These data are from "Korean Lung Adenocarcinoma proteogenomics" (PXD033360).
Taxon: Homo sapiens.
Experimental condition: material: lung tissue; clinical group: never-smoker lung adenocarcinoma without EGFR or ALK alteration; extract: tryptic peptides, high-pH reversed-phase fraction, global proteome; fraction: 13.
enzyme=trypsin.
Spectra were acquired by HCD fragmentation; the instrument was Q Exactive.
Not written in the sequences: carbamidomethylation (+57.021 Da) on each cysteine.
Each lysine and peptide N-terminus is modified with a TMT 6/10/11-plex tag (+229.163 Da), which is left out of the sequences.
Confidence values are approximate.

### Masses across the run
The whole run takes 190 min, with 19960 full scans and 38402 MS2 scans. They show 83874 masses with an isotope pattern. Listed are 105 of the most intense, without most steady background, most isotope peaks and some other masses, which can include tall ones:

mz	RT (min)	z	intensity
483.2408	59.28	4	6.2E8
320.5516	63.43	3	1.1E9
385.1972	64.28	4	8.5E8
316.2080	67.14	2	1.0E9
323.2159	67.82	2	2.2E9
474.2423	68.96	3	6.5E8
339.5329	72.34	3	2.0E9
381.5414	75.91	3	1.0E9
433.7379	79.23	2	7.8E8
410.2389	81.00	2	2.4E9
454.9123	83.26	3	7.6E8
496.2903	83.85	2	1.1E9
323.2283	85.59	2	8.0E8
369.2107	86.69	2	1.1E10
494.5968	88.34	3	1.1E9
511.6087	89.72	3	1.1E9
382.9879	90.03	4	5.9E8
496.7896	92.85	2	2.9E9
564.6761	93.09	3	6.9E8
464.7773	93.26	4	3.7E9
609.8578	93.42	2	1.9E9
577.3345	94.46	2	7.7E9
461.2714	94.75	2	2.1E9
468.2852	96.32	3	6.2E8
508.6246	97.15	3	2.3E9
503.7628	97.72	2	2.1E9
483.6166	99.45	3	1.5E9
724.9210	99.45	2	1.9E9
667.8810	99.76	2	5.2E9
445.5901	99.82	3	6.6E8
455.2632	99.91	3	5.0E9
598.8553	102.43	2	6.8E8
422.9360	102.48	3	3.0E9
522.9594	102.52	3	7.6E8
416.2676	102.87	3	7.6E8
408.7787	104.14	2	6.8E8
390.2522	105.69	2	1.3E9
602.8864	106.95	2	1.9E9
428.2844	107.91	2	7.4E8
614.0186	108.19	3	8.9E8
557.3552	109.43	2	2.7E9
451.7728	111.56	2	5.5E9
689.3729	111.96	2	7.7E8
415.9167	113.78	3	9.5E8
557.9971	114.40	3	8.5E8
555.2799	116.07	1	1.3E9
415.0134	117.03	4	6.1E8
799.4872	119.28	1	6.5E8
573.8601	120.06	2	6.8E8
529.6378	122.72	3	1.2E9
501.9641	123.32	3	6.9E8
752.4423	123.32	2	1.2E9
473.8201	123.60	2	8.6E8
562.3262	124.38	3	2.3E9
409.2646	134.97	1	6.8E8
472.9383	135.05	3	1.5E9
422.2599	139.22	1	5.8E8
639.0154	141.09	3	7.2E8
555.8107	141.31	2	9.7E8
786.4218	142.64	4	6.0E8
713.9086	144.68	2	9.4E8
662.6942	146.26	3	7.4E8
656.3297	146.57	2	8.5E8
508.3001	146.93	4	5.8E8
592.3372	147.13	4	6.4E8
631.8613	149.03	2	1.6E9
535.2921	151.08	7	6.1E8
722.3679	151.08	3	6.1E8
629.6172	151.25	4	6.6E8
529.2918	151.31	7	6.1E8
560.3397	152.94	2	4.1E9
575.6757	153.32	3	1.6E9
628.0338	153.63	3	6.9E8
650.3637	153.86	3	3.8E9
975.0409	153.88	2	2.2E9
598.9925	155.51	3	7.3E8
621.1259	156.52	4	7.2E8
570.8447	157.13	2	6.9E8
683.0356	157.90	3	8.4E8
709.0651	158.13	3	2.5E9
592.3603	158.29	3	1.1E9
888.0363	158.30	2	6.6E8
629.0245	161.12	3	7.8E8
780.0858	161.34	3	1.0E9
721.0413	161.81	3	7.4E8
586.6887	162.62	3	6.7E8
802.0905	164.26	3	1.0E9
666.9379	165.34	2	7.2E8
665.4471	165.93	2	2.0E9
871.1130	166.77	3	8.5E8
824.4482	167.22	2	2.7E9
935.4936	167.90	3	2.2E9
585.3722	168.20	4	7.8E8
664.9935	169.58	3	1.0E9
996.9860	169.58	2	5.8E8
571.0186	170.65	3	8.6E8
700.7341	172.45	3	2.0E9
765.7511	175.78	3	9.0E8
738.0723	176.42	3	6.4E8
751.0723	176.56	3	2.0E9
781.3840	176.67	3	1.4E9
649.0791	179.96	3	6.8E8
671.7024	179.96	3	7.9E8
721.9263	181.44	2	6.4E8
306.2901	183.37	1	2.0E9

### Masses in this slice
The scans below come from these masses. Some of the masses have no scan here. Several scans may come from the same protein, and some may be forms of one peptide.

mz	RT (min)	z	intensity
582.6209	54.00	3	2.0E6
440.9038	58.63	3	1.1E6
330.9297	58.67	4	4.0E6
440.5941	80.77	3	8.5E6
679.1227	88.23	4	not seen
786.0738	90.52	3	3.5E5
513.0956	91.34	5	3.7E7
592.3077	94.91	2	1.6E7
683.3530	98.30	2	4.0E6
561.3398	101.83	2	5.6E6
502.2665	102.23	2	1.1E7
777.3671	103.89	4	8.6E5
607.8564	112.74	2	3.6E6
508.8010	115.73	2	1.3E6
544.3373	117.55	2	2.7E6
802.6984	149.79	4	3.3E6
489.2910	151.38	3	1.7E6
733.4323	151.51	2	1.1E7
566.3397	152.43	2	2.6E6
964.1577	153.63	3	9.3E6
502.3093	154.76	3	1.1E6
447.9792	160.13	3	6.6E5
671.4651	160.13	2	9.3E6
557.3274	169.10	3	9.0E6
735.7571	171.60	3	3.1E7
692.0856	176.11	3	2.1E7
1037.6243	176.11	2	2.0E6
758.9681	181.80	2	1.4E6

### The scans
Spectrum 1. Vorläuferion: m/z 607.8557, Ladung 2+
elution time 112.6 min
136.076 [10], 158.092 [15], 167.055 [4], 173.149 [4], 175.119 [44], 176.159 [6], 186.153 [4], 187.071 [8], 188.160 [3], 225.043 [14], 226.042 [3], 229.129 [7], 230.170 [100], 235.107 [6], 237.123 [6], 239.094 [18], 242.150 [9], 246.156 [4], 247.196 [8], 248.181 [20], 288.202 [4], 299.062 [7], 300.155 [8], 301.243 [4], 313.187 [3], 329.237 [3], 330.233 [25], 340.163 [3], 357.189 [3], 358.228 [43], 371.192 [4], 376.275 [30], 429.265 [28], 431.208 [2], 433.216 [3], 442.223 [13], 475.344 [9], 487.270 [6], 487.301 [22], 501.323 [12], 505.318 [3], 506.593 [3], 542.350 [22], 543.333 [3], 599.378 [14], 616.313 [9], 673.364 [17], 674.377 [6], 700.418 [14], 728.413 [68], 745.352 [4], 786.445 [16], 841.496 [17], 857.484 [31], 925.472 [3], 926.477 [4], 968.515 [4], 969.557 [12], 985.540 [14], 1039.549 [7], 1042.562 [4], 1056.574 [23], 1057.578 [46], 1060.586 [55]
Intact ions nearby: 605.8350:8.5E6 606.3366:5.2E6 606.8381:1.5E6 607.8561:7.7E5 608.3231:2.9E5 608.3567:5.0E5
Proposed peptides:
1) QALGELQAR (99%)
What each peak is:
mz,ion
158.092,y1-NH3
175.119,y1
187.071,int GE
229.129,y2-NH3
230.170,tag ion
242.150,int LQ
246.156,y2
300.155,int LGE
313.187,int LQA
330.233,a1
357.189,y3-NH3
358.228,b1
371.192,int ELQ
429.265,b2
487.301,y4
542.350,b3
673.364,y6
700.418,a5
728.413,b5
786.445,y7
841.496,b6
857.484,y8
969.557,b7

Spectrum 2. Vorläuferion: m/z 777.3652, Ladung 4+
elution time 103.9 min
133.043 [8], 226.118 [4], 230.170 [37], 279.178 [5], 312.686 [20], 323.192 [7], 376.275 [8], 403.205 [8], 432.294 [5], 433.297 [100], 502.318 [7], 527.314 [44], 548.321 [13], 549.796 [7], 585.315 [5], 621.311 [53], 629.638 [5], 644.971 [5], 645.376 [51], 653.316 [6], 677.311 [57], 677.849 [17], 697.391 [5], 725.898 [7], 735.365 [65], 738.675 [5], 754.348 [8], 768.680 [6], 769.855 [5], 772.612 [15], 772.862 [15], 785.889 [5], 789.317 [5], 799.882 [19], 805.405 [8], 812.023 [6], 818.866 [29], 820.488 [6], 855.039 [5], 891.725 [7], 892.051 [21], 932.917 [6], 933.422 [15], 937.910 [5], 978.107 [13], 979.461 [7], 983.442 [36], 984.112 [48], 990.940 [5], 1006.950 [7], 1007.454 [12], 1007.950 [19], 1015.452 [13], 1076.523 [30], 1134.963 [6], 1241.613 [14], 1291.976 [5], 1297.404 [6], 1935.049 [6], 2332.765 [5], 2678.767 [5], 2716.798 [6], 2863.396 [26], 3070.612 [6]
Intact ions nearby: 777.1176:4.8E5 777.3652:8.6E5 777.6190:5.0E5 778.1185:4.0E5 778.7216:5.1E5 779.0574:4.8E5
Proposed peptides:
1) ASRPPVCEDIDECRDPSSCPDGK with an M+1 precursor (99%)
What each peak is:
mz,ion
133.043,imm. C(cam)
230.170,tag ion
312.686,b4-NH3²⁺
323.192,y4²⁺
376.275,y1
403.205,y5²⁺
433.297,y2
527.314,b3-NH3
548.321,y3
621.311,b9²⁺
645.376,y4
677.311,b15³⁺
677.849,b10²⁺
735.365,b11²⁺
738.675,b17³⁺
754.348,y11²⁺
772.612,parent-H2O⁴⁺
772.862,parent-NH3⁴⁺
799.882,b12²⁺
805.405,y5
818.866,y12²⁺
820.488,b6-NH3
891.725,b21³⁺
932.917,y14²⁺
933.422,y14²⁺ 13C
979.461,y7
1006.950,b15-NH3²⁺
1007.454,b15-NH3²⁺ 13C
1007.950,b15-NH3²⁺ 13C2
1015.452,b15²⁺
1076.523,y8
1134.963,y17²⁺
1241.613,b9

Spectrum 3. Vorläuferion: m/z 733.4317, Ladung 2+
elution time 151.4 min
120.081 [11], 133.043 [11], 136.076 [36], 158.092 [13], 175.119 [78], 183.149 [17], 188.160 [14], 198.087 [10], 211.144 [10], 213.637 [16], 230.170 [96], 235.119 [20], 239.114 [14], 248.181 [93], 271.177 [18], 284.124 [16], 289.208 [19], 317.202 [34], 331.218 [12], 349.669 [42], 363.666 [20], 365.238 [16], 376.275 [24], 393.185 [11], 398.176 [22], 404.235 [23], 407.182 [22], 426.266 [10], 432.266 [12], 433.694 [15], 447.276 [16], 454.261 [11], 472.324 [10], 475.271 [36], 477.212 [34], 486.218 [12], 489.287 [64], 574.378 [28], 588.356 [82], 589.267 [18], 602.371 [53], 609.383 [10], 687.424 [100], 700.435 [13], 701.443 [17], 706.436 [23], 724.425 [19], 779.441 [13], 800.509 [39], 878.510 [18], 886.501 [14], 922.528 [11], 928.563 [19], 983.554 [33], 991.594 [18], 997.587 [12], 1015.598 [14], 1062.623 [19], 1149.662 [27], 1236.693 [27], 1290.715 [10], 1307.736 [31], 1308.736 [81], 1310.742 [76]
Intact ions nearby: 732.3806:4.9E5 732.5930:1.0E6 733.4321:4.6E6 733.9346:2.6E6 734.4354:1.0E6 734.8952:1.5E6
Proposed peptides:
1) SSALVIQSYIR (99%)
What each peak is:
mz,ion
136.076,imm. Y
158.092,y1-NH3
175.119,y1
230.170,tag ion
271.177,y2-NH3
289.208,a1
317.202,b1
404.235,b2
447.276,a3
475.271,b3
588.356,b4
687.424,b5
724.425,parent-H2O²⁺
779.441,y6
800.509,b6
878.510,y7
928.563,b7
991.594,y8
997.587,b8-H2O
1015.598,b8
1062.623,y9
1149.662,y10

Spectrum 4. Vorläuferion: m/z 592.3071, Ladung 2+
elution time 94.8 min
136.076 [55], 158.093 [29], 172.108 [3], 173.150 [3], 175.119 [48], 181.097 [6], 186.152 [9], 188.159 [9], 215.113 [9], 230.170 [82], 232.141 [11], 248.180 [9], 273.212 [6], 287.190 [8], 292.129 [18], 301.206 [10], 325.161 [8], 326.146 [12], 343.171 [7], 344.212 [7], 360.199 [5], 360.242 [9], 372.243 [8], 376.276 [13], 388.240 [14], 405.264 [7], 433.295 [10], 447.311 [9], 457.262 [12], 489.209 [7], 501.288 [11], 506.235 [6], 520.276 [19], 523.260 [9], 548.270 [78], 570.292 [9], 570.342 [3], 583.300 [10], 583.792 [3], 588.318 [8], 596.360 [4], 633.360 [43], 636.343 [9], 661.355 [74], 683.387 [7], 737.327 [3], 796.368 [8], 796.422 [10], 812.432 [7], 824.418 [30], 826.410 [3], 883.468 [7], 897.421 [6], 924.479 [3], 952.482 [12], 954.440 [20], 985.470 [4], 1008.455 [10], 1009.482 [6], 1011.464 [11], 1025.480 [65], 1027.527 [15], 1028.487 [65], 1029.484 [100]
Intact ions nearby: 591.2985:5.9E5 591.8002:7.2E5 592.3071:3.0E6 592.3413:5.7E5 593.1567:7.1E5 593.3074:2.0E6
Proposed peptides:
1) GTCIYQGR (99%)
What each peak is:
mz,ion
136.076,imm. Y
158.093,y1-NH3
175.119,y1
215.113,y2-NH3
230.170,tag ion
232.141,y2
287.190,b1
292.129,int YQ
343.171,y3-NH3
360.199,y3
360.242,a2
388.240,b2
506.235,y4-NH3
520.276,a3
523.260,y4
548.270,b3
583.300,parent-H2O²⁺
583.792,parent-NH3²⁺
633.360,a4
636.343,y5
661.355,b4
796.368,y6
796.422,a5
824.418,b5
897.421,y7
924.479,a6
952.482,b6
1009.482,b7

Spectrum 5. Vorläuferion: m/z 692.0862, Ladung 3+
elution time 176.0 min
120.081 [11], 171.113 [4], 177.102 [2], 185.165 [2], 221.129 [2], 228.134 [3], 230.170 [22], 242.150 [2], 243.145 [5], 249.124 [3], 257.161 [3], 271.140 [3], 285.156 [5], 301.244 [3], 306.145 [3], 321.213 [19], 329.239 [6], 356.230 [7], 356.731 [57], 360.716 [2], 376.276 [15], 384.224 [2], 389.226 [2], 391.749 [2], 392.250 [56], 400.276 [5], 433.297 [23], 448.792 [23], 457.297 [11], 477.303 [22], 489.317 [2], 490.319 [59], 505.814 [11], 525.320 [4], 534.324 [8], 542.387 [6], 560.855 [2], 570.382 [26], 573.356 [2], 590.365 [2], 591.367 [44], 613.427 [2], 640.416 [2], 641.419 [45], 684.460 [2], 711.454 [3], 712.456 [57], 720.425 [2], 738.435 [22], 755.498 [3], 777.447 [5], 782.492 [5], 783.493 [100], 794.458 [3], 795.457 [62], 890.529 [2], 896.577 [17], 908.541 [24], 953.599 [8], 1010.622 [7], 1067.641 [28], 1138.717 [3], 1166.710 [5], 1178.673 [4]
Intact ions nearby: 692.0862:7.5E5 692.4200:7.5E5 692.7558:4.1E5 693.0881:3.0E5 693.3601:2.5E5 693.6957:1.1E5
Proposed peptides:
1) VAGIAAALGGGVLGFTGGK (99%)
What each peak is:
mz,ion
120.081,imm. F
171.113,int GI
221.129,int FT-CO
228.134,int LGG
230.170,tag ion
242.150,int AGI
249.124,int FT
271.140,int GGGV
285.156,int LGGG
301.244,a1
306.145,int GFT
329.239,b1
360.716,y5-H2O²⁺
376.276,y1
389.226,y6-H2O²⁺
400.276,b2
433.297,y2
457.297,b3
490.319,y3
542.387,a4
570.382,b4
573.356,y4-H2O
591.367,y4
613.427,a5
641.419,b5
684.460,a6
712.456,b6
720.425,y5-H2O
738.435,y5
755.498,a7
777.447,y6-H2O
783.493,b7
795.457,y6
890.529,y7-H2O
896.577,b8
908.541,y7
953.599,b9
1010.622,b10
1067.641,b11
1138.717,a12
1166.710,b12
1178.673,y11

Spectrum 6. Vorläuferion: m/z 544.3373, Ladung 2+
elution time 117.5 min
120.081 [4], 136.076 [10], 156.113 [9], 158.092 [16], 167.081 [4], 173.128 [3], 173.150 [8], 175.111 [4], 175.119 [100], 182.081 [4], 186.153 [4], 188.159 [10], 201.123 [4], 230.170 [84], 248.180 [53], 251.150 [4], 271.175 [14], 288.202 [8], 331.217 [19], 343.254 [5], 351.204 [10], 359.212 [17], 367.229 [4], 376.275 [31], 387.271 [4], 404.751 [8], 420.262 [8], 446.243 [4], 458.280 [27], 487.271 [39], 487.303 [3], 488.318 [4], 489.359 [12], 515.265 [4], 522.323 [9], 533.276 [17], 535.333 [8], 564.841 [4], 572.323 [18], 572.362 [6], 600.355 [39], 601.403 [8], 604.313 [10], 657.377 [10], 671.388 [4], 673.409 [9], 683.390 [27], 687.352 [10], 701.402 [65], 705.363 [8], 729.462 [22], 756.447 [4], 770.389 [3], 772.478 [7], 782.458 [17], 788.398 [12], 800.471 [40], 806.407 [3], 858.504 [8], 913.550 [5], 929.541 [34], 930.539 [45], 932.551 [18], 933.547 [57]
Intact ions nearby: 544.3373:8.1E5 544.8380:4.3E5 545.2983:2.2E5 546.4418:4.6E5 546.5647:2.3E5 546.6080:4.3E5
Proposed peptides:
1) EQLTVIR (99%)
What each peak is:
mz,ion
158.092,y1-NH3
173.128,int TV-CO
175.119,y1
201.123,int TV
230.170,tag ion
271.175,y2-NH3
288.202,y2
331.217,a1
359.212,b1
387.271,y3
487.271,b2
488.318,y4
535.333,parent-H2O²⁺
572.362,a3
600.355,b3
601.403,y5
673.409,a4
683.390,b4-H2O
701.402,b4
729.462,y6
772.478,a5
782.458,b5-H2O
800.471,b5
913.550,b6

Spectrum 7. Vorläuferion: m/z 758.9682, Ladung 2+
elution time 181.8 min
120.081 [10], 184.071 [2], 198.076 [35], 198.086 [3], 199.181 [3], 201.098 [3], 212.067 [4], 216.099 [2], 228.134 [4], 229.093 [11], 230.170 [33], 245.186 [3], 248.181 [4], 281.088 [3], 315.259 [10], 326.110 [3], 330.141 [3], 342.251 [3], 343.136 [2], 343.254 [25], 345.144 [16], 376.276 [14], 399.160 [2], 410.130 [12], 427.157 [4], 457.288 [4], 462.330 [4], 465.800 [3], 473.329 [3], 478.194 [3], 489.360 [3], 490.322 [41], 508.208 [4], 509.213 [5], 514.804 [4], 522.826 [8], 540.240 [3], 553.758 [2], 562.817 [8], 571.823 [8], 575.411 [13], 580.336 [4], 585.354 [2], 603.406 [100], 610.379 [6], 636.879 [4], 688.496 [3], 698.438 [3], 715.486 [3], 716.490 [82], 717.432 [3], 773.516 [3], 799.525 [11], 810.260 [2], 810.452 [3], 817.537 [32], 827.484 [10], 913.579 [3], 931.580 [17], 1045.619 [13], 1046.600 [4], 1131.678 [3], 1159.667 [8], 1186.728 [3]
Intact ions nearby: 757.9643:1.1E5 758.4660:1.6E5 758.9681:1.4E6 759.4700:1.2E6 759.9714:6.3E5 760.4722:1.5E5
Proposed peptides:
1) IFLLTNNNLLL (99%)
What each peak is:
mz,ion
120.081,imm. F
198.086,int TN-H2O
201.098,int NN-CO
216.099,int TN
228.134,int NL
229.093,int NN
230.170,tag ion
245.186,y2
315.259,a1
330.141,int TNN
343.136,int NNN
343.254,b1
462.330,a2
490.322,b2
575.411,a3
603.406,b3
688.496,a4
716.490,b4
799.525,b5-H2O
817.537,b5
931.580,b6
1045.619,b7
1131.678,a8
1159.667,b8

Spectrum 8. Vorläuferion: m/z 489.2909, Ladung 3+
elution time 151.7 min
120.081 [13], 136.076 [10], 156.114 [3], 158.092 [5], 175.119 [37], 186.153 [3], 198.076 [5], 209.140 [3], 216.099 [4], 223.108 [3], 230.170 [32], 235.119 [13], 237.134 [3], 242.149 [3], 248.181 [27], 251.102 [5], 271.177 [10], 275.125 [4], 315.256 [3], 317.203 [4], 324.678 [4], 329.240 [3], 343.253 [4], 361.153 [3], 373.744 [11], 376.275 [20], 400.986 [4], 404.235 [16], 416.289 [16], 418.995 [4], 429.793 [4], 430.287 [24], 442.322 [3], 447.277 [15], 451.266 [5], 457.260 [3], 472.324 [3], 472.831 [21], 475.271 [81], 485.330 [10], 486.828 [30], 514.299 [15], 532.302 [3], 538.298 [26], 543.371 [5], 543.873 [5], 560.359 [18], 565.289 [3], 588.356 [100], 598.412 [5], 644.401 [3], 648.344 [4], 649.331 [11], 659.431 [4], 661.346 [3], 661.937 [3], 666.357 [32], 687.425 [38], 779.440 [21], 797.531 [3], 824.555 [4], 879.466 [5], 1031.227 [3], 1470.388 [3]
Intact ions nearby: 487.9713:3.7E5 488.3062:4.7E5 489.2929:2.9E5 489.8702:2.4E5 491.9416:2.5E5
Same neutral mass as scan 3, at another charge and at about the same time. Recurring here: scan 3's b1, b2, b3, b4, b5, y1 and y6.
Proposed peptides:
1) SSALVIQSYIR (99%)
What each peak is:
mz,ion
136.076,imm. Y
158.092,y1-NH3
175.119,y1
216.099,int QS
223.108,int SY-CO
230.170,tag ion
242.149,int IQ
251.102,int SY
271.177,y2-NH3
317.203,b1
324.678,y5-H2O²⁺
404.235,b2
447.277,a3
451.266,y3
457.260,b3-H2O
475.271,b3
538.298,y4
560.359,a4
588.356,b4
648.344,y5-H2O
649.331,y5-NH3
659.431,a5
666.357,y5
687.425,b5
779.440,y6

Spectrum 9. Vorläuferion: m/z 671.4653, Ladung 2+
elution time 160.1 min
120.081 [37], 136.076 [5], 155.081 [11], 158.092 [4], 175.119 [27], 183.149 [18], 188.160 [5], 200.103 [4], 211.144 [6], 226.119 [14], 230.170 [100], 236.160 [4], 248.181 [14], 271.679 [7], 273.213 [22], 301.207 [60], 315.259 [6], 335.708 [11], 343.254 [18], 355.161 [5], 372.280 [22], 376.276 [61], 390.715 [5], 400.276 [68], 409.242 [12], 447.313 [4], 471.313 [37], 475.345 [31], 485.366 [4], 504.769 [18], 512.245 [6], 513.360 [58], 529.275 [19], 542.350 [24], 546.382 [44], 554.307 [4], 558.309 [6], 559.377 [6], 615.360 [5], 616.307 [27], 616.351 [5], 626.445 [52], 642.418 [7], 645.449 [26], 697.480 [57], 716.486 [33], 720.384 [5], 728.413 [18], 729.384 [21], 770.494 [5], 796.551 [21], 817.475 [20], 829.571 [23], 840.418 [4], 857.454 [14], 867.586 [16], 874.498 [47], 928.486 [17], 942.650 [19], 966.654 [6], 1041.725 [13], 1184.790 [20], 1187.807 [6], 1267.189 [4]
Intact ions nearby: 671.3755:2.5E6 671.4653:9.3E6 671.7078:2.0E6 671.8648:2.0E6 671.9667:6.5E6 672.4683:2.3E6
Proposed peptides:
1) AVLLAVAVK (99%)
What each peak is:
mz,ion
230.170,tag ion
273.213,a1
301.207,b1
372.280,a2
376.276,y1
400.276,b2
475.345,y2
485.366,a3
513.360,b3
546.382,y3
626.445,b4
645.449,y4
697.480,b5
716.486,y5
796.551,b6
829.571,y6
867.586,b7
942.650,y7
966.654,b8
1041.725,y8
Apparently also in the isolation window: IQAQFGPLAQLSPQER, charge 3, m/z 671.38; its peaks: y1 175.119, b2 471.313, y4 529.275, b3 542.350, y5 616.307, y6 729.384, b5 817.475, y7 857.454, b6 874.498, y8 928.486

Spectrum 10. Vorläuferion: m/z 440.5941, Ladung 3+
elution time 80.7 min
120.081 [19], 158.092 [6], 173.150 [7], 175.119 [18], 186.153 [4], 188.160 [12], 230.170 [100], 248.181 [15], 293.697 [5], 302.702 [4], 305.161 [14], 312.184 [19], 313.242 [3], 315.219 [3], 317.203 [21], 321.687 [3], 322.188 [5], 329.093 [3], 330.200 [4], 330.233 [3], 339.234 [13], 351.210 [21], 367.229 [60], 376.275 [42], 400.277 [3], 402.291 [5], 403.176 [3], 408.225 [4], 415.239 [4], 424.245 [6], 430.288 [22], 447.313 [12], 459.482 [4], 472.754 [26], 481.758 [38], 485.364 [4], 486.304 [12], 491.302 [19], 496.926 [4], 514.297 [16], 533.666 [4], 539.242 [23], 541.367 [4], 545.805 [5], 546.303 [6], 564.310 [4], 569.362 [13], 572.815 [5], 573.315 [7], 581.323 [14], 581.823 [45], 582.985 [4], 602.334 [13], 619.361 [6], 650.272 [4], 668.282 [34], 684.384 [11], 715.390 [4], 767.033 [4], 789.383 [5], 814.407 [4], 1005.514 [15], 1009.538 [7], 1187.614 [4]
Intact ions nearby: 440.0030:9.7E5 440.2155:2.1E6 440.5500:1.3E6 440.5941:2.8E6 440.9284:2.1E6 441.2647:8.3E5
Proposed peptides:
1) SLRDQDK (90%)
What each peak is:
mz,ion
230.170,tag ion
293.697,b3²⁺
317.203,b1
351.210,b4²⁺
376.275,y1
402.291,a2
415.239,b5²⁺
430.288,b2
472.754,b6²⁺
491.302,y2
569.362,b3-NH3
602.334,y3-NH3
619.361,y3
684.384,b4-NH3

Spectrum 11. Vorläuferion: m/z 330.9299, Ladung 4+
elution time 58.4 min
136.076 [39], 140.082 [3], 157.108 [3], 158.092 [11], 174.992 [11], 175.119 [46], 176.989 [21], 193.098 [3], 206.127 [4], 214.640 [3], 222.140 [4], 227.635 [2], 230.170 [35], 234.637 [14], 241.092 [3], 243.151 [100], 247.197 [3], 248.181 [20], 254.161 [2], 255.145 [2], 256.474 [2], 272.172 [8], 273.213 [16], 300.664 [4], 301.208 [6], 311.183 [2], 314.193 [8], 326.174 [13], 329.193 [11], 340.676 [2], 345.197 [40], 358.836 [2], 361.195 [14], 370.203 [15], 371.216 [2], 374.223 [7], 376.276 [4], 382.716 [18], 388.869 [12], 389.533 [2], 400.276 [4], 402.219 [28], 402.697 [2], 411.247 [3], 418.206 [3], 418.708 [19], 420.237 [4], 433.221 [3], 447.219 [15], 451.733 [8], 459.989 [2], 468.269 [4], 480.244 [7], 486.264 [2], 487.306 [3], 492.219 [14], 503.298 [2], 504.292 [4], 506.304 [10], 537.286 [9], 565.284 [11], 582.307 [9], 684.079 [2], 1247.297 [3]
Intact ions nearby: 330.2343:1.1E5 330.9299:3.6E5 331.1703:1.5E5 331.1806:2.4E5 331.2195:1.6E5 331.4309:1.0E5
Proposed peptides:
1) DGYRDGPRR (99%)
What each peak is:
mz,ion
136.076,imm. Y
157.108,y1-H2O
158.092,y1-NH3
175.119,y1
206.127,y3-NH3²⁺
214.640,y3²⁺
230.170,tag ion
234.637,y4-NH3²⁺
243.151,y4²⁺
254.161,int PR
300.664,y5²⁺
311.183,int GPR
314.193,y2-NH3
326.174,y8³⁺
345.197,b1
361.195,b4²⁺
370.203,y6-NH3²⁺
374.223,a2
402.219,b2
411.247,y3-NH3
418.708,b5²⁺
447.219,b6²⁺
451.733,y7-NH3²⁺
468.269,y4-NH3
480.244,y8-NH3²⁺
492.219,int GYRD
537.286,a3
565.284,b3
582.307,y5-H2O

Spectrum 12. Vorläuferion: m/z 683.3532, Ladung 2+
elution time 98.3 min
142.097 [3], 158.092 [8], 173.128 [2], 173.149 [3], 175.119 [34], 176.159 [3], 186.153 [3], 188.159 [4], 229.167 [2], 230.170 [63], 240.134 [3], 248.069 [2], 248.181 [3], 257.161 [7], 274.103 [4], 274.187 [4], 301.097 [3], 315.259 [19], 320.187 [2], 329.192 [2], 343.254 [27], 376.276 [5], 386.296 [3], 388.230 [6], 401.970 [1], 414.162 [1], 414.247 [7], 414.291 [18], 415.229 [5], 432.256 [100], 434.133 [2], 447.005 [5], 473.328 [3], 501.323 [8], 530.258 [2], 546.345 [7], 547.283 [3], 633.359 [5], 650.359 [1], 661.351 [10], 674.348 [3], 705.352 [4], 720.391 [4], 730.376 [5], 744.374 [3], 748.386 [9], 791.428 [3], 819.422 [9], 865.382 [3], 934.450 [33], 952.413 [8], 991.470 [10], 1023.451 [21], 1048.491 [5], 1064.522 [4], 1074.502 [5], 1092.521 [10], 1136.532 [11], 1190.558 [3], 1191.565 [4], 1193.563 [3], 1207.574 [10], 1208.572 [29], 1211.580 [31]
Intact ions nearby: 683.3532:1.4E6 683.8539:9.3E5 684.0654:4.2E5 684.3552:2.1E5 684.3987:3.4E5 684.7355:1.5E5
Proposed peptides:
1) LASCSADGTVR (99%)
What each peak is:
mz,ion
158.092,y1-NH3
175.119,y1
230.170,tag ion
248.069,int SC
257.161,y2-NH3
274.103,int SAD
274.187,y2
315.259,a1
343.254,b1
386.296,a2
414.247,y4-H2O
414.291,b2
415.229,y4-NH3
432.256,y4
434.133,int CSAD
473.328,a3
501.323,b3
530.258,y5-NH3
547.283,y5
633.359,a4
661.351,b4
674.348,parent-H2O²⁺
705.352,y7
720.391,a5
730.376,b5-H2O
748.386,b5
791.428,a6
819.422,b6
865.382,y8
934.450,b7
952.413,y9
991.470,b8
1023.451,y10
1064.522,a9
1074.502,b9-H2O
1092.521,b9

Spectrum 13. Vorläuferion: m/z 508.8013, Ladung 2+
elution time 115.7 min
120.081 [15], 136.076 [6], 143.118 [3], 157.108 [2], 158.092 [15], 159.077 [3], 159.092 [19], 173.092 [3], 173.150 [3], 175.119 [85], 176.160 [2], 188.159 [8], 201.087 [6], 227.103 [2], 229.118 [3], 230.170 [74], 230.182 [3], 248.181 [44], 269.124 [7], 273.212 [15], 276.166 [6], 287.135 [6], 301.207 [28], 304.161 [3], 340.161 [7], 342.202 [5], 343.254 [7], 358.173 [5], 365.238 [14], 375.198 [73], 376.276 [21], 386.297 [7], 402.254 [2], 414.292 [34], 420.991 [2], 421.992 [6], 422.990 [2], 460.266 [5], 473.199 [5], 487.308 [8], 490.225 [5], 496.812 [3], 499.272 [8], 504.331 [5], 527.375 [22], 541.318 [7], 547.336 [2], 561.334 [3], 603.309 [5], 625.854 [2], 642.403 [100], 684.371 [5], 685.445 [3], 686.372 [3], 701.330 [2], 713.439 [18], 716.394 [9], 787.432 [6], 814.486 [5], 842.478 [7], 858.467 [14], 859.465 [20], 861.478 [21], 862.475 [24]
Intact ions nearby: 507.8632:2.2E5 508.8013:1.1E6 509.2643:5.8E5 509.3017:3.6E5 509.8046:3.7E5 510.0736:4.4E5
Proposed peptides:
1) ALLDAER (99%)
What each peak is:
mz,ion
157.108,y1-H2O
158.092,y1-NH3
173.092,int AE-CO
175.119,y1
201.087,int AE
229.118,int LD
230.170,tag ion
273.212,a1
287.135,y2-NH3
301.207,b1
304.161,y2
342.202,int LLD
358.173,y3-NH3
375.198,y3
386.297,a2
414.292,b2
473.199,y4-NH3
490.225,y4
527.375,b3
603.309,y5
642.403,b4
685.445,a5
713.439,b5
716.394,y6
814.486,a6
842.478,b6

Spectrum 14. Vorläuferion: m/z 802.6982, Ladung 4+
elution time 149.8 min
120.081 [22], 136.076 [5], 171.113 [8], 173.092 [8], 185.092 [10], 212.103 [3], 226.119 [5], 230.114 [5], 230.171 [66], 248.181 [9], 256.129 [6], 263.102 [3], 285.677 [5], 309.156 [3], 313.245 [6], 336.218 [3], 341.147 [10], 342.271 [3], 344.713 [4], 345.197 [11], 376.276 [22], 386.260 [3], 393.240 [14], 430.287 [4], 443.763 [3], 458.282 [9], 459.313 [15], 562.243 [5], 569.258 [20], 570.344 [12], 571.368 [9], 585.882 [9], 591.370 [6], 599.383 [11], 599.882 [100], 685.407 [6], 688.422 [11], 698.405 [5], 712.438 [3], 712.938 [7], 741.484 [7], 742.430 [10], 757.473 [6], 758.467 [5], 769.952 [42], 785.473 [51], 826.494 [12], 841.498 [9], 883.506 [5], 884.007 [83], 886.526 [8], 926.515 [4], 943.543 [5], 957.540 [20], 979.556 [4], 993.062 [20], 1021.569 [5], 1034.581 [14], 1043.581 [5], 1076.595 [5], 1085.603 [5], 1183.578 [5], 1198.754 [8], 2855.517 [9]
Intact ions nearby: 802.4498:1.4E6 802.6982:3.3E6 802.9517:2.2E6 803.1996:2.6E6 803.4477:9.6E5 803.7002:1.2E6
Proposed peptides:
1) DLLNGVKPQDIDFATTATPTQM[Oxidation]K (90%)
What each peak is:
mz,ion
120.081,imm. F
173.092,int AT
212.103,int TQ-H2O
226.119,int PQ
230.114,int TQ
230.171,tag ion
263.102,int DF
341.147,int PQD
345.197,b1
376.276,y1
430.287,a2
458.282,b2
459.313,y2-CH4SO
569.258,int PQDID
571.368,b3
591.370,b7-NH3²⁺
599.882,b7²⁺
685.407,b4
688.422,y4-CH4SO
698.405,int KPQD
712.438,b9²⁺
742.430,b5
769.952,b10²⁺
785.473,y5-CH4SO
826.494,b11²⁺
841.498,b6
884.007,b12²⁺
886.526,y6-CH4SO
957.540,b13²⁺
993.062,b14²⁺
1034.581,b15-H2O²⁺
1043.581,b15²⁺
1085.603,b16-NH3²⁺
1198.754,b7

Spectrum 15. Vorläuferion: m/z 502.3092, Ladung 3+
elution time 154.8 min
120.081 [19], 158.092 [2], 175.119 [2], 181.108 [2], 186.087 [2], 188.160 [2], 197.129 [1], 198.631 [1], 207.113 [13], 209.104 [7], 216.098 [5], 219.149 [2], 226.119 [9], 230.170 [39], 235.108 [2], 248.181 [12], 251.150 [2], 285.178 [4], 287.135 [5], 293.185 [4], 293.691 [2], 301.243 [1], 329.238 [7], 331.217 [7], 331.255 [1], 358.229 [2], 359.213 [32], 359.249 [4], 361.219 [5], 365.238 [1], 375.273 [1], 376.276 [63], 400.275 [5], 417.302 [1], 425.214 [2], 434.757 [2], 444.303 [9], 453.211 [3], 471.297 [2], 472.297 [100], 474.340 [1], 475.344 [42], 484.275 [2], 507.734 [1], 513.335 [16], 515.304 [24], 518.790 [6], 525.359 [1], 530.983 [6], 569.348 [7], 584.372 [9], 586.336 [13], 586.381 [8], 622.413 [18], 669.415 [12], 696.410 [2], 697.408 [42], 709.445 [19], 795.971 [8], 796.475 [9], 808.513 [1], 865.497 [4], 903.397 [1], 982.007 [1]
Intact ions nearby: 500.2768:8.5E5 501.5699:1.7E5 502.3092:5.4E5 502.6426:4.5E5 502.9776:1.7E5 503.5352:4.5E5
Proposed peptides:
1) ELPQVSFVK (99%)
What each peak is:
mz,ion
120.081,imm. F
207.113,int SF-CO
226.119,int PQ
230.170,tag ion
235.108,int SF
331.217,a1
359.213,b1
359.249,y1-NH3
376.276,y1
444.303,a2
472.297,b2
475.344,y2
569.348,b3
622.413,y3
669.415,a4
697.408,b4
709.445,y4
796.475,b5
808.513,y5
865.497,b6-H2O

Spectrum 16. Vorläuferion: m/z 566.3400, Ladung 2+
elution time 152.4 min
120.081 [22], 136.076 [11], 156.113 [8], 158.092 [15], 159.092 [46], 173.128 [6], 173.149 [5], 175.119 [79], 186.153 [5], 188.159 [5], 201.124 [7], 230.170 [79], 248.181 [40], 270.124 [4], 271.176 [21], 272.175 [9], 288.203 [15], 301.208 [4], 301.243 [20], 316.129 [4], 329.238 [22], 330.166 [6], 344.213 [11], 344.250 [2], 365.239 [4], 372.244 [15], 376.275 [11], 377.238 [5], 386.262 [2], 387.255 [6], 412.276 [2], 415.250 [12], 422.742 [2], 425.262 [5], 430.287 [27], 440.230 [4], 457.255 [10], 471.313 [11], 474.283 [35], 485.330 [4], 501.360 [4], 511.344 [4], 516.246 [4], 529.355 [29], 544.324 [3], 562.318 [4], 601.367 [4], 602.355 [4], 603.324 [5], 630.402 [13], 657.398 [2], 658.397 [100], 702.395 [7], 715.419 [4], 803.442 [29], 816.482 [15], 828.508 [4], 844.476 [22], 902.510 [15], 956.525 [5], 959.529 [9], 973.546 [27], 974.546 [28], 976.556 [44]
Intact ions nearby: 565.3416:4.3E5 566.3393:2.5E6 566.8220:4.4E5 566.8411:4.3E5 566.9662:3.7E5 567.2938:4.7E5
Proposed peptides:
1) VTVEWLR (99%)
What each peak is:
mz,ion
158.092,y1-NH3
159.092,imm. W
173.128,int TV-CO
175.119,y1
201.124,int TV
230.170,tag ion
271.176,y2-NH3
288.203,y2
301.243,a1
316.129,int EW
329.238,b1
330.166,int TVE
412.276,b2-H2O
430.287,b2
457.255,y3-NH3
474.283,y3
501.360,a3
511.344,b3-H2O
516.246,int TVEW
529.355,b3
603.324,y4
630.402,a4
658.397,b4
702.395,y5
803.442,y6
816.482,a5
844.476,b5

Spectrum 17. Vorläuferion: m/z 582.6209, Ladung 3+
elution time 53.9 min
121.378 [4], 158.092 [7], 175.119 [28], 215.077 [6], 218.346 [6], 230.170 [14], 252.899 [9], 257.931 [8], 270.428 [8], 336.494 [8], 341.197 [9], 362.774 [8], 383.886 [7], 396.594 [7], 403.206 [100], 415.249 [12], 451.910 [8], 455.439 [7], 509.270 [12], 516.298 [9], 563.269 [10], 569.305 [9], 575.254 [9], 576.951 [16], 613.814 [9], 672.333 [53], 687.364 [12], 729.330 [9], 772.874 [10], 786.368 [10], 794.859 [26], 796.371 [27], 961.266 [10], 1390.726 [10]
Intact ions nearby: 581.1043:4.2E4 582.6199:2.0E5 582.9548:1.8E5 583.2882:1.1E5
Proposed peptides:
1) GQTGNSSRGPGDGGNR (90%)
What each peak is:
mz,ion
158.092,y1-NH3
175.119,y1
230.170,tag ion
403.206,y4
415.249,b2
509.270,b8²⁺
516.298,b3
575.254,y6
576.951,parent-NH3³⁺
672.333,b12²⁺
687.364,b5
729.330,y8
786.368,b15²⁺

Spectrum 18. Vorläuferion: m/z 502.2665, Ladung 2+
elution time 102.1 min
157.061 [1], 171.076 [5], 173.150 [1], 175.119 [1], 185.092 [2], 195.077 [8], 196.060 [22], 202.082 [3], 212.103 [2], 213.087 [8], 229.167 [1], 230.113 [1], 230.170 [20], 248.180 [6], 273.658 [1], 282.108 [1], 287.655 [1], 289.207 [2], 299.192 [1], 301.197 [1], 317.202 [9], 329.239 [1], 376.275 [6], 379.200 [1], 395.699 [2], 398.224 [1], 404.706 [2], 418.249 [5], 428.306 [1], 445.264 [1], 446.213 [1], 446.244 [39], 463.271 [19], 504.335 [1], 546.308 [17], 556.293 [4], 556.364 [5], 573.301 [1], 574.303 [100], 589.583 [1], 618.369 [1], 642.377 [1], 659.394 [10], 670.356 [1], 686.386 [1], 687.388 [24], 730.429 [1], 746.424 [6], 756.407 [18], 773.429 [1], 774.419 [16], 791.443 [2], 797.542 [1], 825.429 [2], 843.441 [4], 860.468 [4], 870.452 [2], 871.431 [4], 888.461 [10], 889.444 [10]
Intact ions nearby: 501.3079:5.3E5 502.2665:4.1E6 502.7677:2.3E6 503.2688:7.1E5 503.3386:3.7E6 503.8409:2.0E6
Proposed peptides:
1) SEQLSNP (99%)
What each peak is:
mz,ion
202.082,int SN
212.103,y2-H2O
213.087,y2-NH3
230.113,y2
230.170,tag ion
289.207,a1
317.202,b1
418.249,a2
446.244,b2
546.308,a3
556.293,b3-H2O
574.303,b3
659.394,a4
670.356,b4-NH3
687.388,b4
746.424,a5
756.407,b5-H2O
774.419,b5
860.468,a6
870.452,b6-H2O
871.431,b6-NH3
888.461,b6

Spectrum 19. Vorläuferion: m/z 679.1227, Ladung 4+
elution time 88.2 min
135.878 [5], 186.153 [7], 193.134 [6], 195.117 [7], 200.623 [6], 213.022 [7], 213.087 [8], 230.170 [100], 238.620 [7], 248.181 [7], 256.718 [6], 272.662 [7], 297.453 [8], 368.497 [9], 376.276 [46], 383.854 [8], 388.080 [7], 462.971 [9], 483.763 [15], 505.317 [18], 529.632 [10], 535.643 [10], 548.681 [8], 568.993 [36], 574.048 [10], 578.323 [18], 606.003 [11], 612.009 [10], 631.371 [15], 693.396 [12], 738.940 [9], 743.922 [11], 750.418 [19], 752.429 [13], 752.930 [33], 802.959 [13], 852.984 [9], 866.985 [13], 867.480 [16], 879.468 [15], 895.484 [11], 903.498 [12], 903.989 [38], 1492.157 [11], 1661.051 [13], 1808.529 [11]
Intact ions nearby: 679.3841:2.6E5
Proposed peptides:
1) KTSNRSEIETQTEGSTEK with an M+1 precursor (99%)
What each peak is:
mz,ion
230.170,tag ion
376.276,y1
505.317,y2
535.643,b10³⁺
578.323,b11³⁺
612.009,b12³⁺
631.371,b7²⁺
693.396,y4
743.922,b9-NH3²⁺
750.418,y5
752.429,b9²⁺
752.930,b9²⁺ 13C
802.959,b10²⁺
866.985,b11²⁺
867.480,b11²⁺ 13C
879.468,y6

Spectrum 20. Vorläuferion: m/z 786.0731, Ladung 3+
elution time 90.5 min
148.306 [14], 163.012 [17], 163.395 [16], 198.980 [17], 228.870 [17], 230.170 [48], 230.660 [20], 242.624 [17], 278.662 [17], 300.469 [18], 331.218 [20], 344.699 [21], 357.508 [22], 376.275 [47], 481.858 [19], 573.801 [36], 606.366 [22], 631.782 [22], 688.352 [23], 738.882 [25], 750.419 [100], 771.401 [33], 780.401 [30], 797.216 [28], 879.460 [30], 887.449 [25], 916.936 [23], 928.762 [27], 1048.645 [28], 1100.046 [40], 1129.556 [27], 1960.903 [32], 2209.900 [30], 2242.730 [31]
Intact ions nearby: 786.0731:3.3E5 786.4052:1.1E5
Proposed peptides:
1) TSNRSEIETQTEGSTEK with an M+1 precursor (99%)
What each peak is:
mz,ion
230.170,tag ion
331.218,b1
344.699,b4²⁺
376.275,y1
573.801,b8²⁺
606.366,y3
688.352,b10²⁺
738.882,b11²⁺
750.419,y5
879.460,y6
887.449,b6-NH3
916.936,b15-H2O²⁺

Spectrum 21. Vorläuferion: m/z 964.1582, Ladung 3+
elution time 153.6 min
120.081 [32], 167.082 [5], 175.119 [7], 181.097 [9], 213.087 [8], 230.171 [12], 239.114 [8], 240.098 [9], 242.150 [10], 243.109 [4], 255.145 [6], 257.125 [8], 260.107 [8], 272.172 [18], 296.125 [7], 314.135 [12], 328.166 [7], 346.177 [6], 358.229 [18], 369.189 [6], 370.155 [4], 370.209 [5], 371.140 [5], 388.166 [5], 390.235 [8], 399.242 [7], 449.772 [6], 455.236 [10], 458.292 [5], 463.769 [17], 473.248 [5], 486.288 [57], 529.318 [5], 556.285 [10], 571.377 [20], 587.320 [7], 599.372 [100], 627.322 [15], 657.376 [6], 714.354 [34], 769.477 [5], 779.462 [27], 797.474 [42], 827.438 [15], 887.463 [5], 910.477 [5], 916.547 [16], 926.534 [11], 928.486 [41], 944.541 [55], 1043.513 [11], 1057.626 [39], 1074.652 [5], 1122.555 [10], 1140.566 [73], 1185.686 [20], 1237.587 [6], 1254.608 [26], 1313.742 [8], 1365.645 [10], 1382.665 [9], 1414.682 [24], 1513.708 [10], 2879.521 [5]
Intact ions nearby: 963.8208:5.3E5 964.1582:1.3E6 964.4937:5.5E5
Proposed peptides:
1) QQLPTFLQQMQNPDTLSAM[Oxidation]SNPR (50%)
2) QQLPTFLQQM[Oxidation]QNPDTLSAMSNPR (40%)
The doubt is over which residue is modified.
What each peak is under the best match:
mz,ion
120.081,imm. F
175.119,y1
213.087,int PD
230.171,tag ion
242.150,int QL
243.109,int QN
255.145,y2-NH3
257.125,int QQ
260.107,int QM
272.172,y2
296.125,int PDT-H2O
314.135,int PDT
328.166,int PTF-H2O
346.177,int PTF
358.229,b1
369.189,y3-NH3
370.209,int LQQ
388.166,int QQM
455.236,y4-H2O
458.292,a2
473.248,y4
486.288,b2
556.285,y5-CH4SO
571.377,a3
587.320,int PTFLQ
599.372,b3
627.322,y6-CH4SO
714.354,y7-CH4SO
769.477,a5
779.462,b5-H2O
797.474,b5
827.438,y8-CH4SO
916.547,a6
926.534,b6-H2O
928.486,y9-CH4SO
944.541,b6
1043.513,y10-CH4SO
1057.626,b7
1140.566,y11-CH4SO
1185.686,b8
1254.608,y12-CH4SO
1313.742,b9
1382.665,y13-CH4SO
1513.708,y14-CH4SO

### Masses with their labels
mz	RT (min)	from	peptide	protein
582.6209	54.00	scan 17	GQTGNSSRGPGDGGNR	EIF4B
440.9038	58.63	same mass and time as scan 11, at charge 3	DGYRDGPRR	EIF4B
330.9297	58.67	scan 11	DGYRDGPRR	EIF4B
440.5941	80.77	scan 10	SLRDQDK	MYO1B
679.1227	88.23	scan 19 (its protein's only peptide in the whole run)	KTSNRSEIETQTEGSTEK with an M+1 precursor	OPTN (rests on one peptide)
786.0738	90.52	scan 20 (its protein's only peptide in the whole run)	TSNRSEIETQTEGSTEK with an M+1 precursor	OPTN (rests on one peptide)
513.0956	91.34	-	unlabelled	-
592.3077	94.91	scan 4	GTCIYQGR	DEFA3 (or a close relative)
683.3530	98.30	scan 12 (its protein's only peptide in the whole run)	LASCSADGTVR	STRN4 (rests on one peptide)
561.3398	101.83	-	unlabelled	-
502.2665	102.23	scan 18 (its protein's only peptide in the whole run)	SEQLSNP	HDAC2 (rests on one peptide)
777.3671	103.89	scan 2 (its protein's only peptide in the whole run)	ASRPPVCEDIDECRDPSSCPDGK with an M+1 precursor	LTBP3 (rests on one peptide)
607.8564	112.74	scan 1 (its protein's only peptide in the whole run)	QALGELQAR	FLAD1 (rests on one peptide)
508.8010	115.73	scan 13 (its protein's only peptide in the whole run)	ALLDAER	TRIM65 (rests on one peptide)
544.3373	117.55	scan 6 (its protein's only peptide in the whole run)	EQLTVIR	CDH3 (rests on one peptide)
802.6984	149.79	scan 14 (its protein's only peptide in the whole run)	DLLNGVKPQDIDFATTATPTQM[Oxidation]K	TRNT1 (rests on one peptide)
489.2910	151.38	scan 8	SSALVIQSYIR	MYO1B
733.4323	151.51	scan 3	SSALVIQSYIR	MYO1B
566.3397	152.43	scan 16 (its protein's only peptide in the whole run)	VTVEWLR	LEFTY1 (or a close relative) (rests on one peptide)
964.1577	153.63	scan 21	QQLPTFLQQMQNPDTLSAM[Oxidation]SNPR (site uncertain)	UBQLN1
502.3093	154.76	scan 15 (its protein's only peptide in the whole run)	ELPQVSFVK	GLRX3 (rests on one peptide)
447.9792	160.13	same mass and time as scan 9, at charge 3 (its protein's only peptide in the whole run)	AVLLAVAVK	PSMG3 (rests on one peptide)
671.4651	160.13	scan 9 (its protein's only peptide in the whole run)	AVLLAVAVK	PSMG3 (rests on one peptide)
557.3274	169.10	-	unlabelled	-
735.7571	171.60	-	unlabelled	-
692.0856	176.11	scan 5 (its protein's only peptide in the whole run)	VAGIAAALGGGVLGFTGGK	STX17 (rests on one peptide)
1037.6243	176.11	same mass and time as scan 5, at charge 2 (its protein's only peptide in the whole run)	VAGIAAALGGGVLGFTGGK	STX17 (rests on one peptide)
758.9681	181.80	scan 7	IFLLTNNNLLL	MYO1B

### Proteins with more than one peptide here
- Scans 3, 7, 8 and 10: 3 peptides of Unconventional myosin-Ib (MYO1B, O43795). These scans cover residues 94-100, 752-762 and 1007-1017 of its 1136 residues.
- Scans 11 and 17: 2 peptides of Eukaryotic translation initiation factor 4B (EIF4B, P23588). These scans cover residues 239-247 and 538-553 of its 611 residues.
- Scans 19 and 20: 2 peptides of Optineurin (OPTN, Q96CV9). These scans cover residues 267-284 of its 577 residues.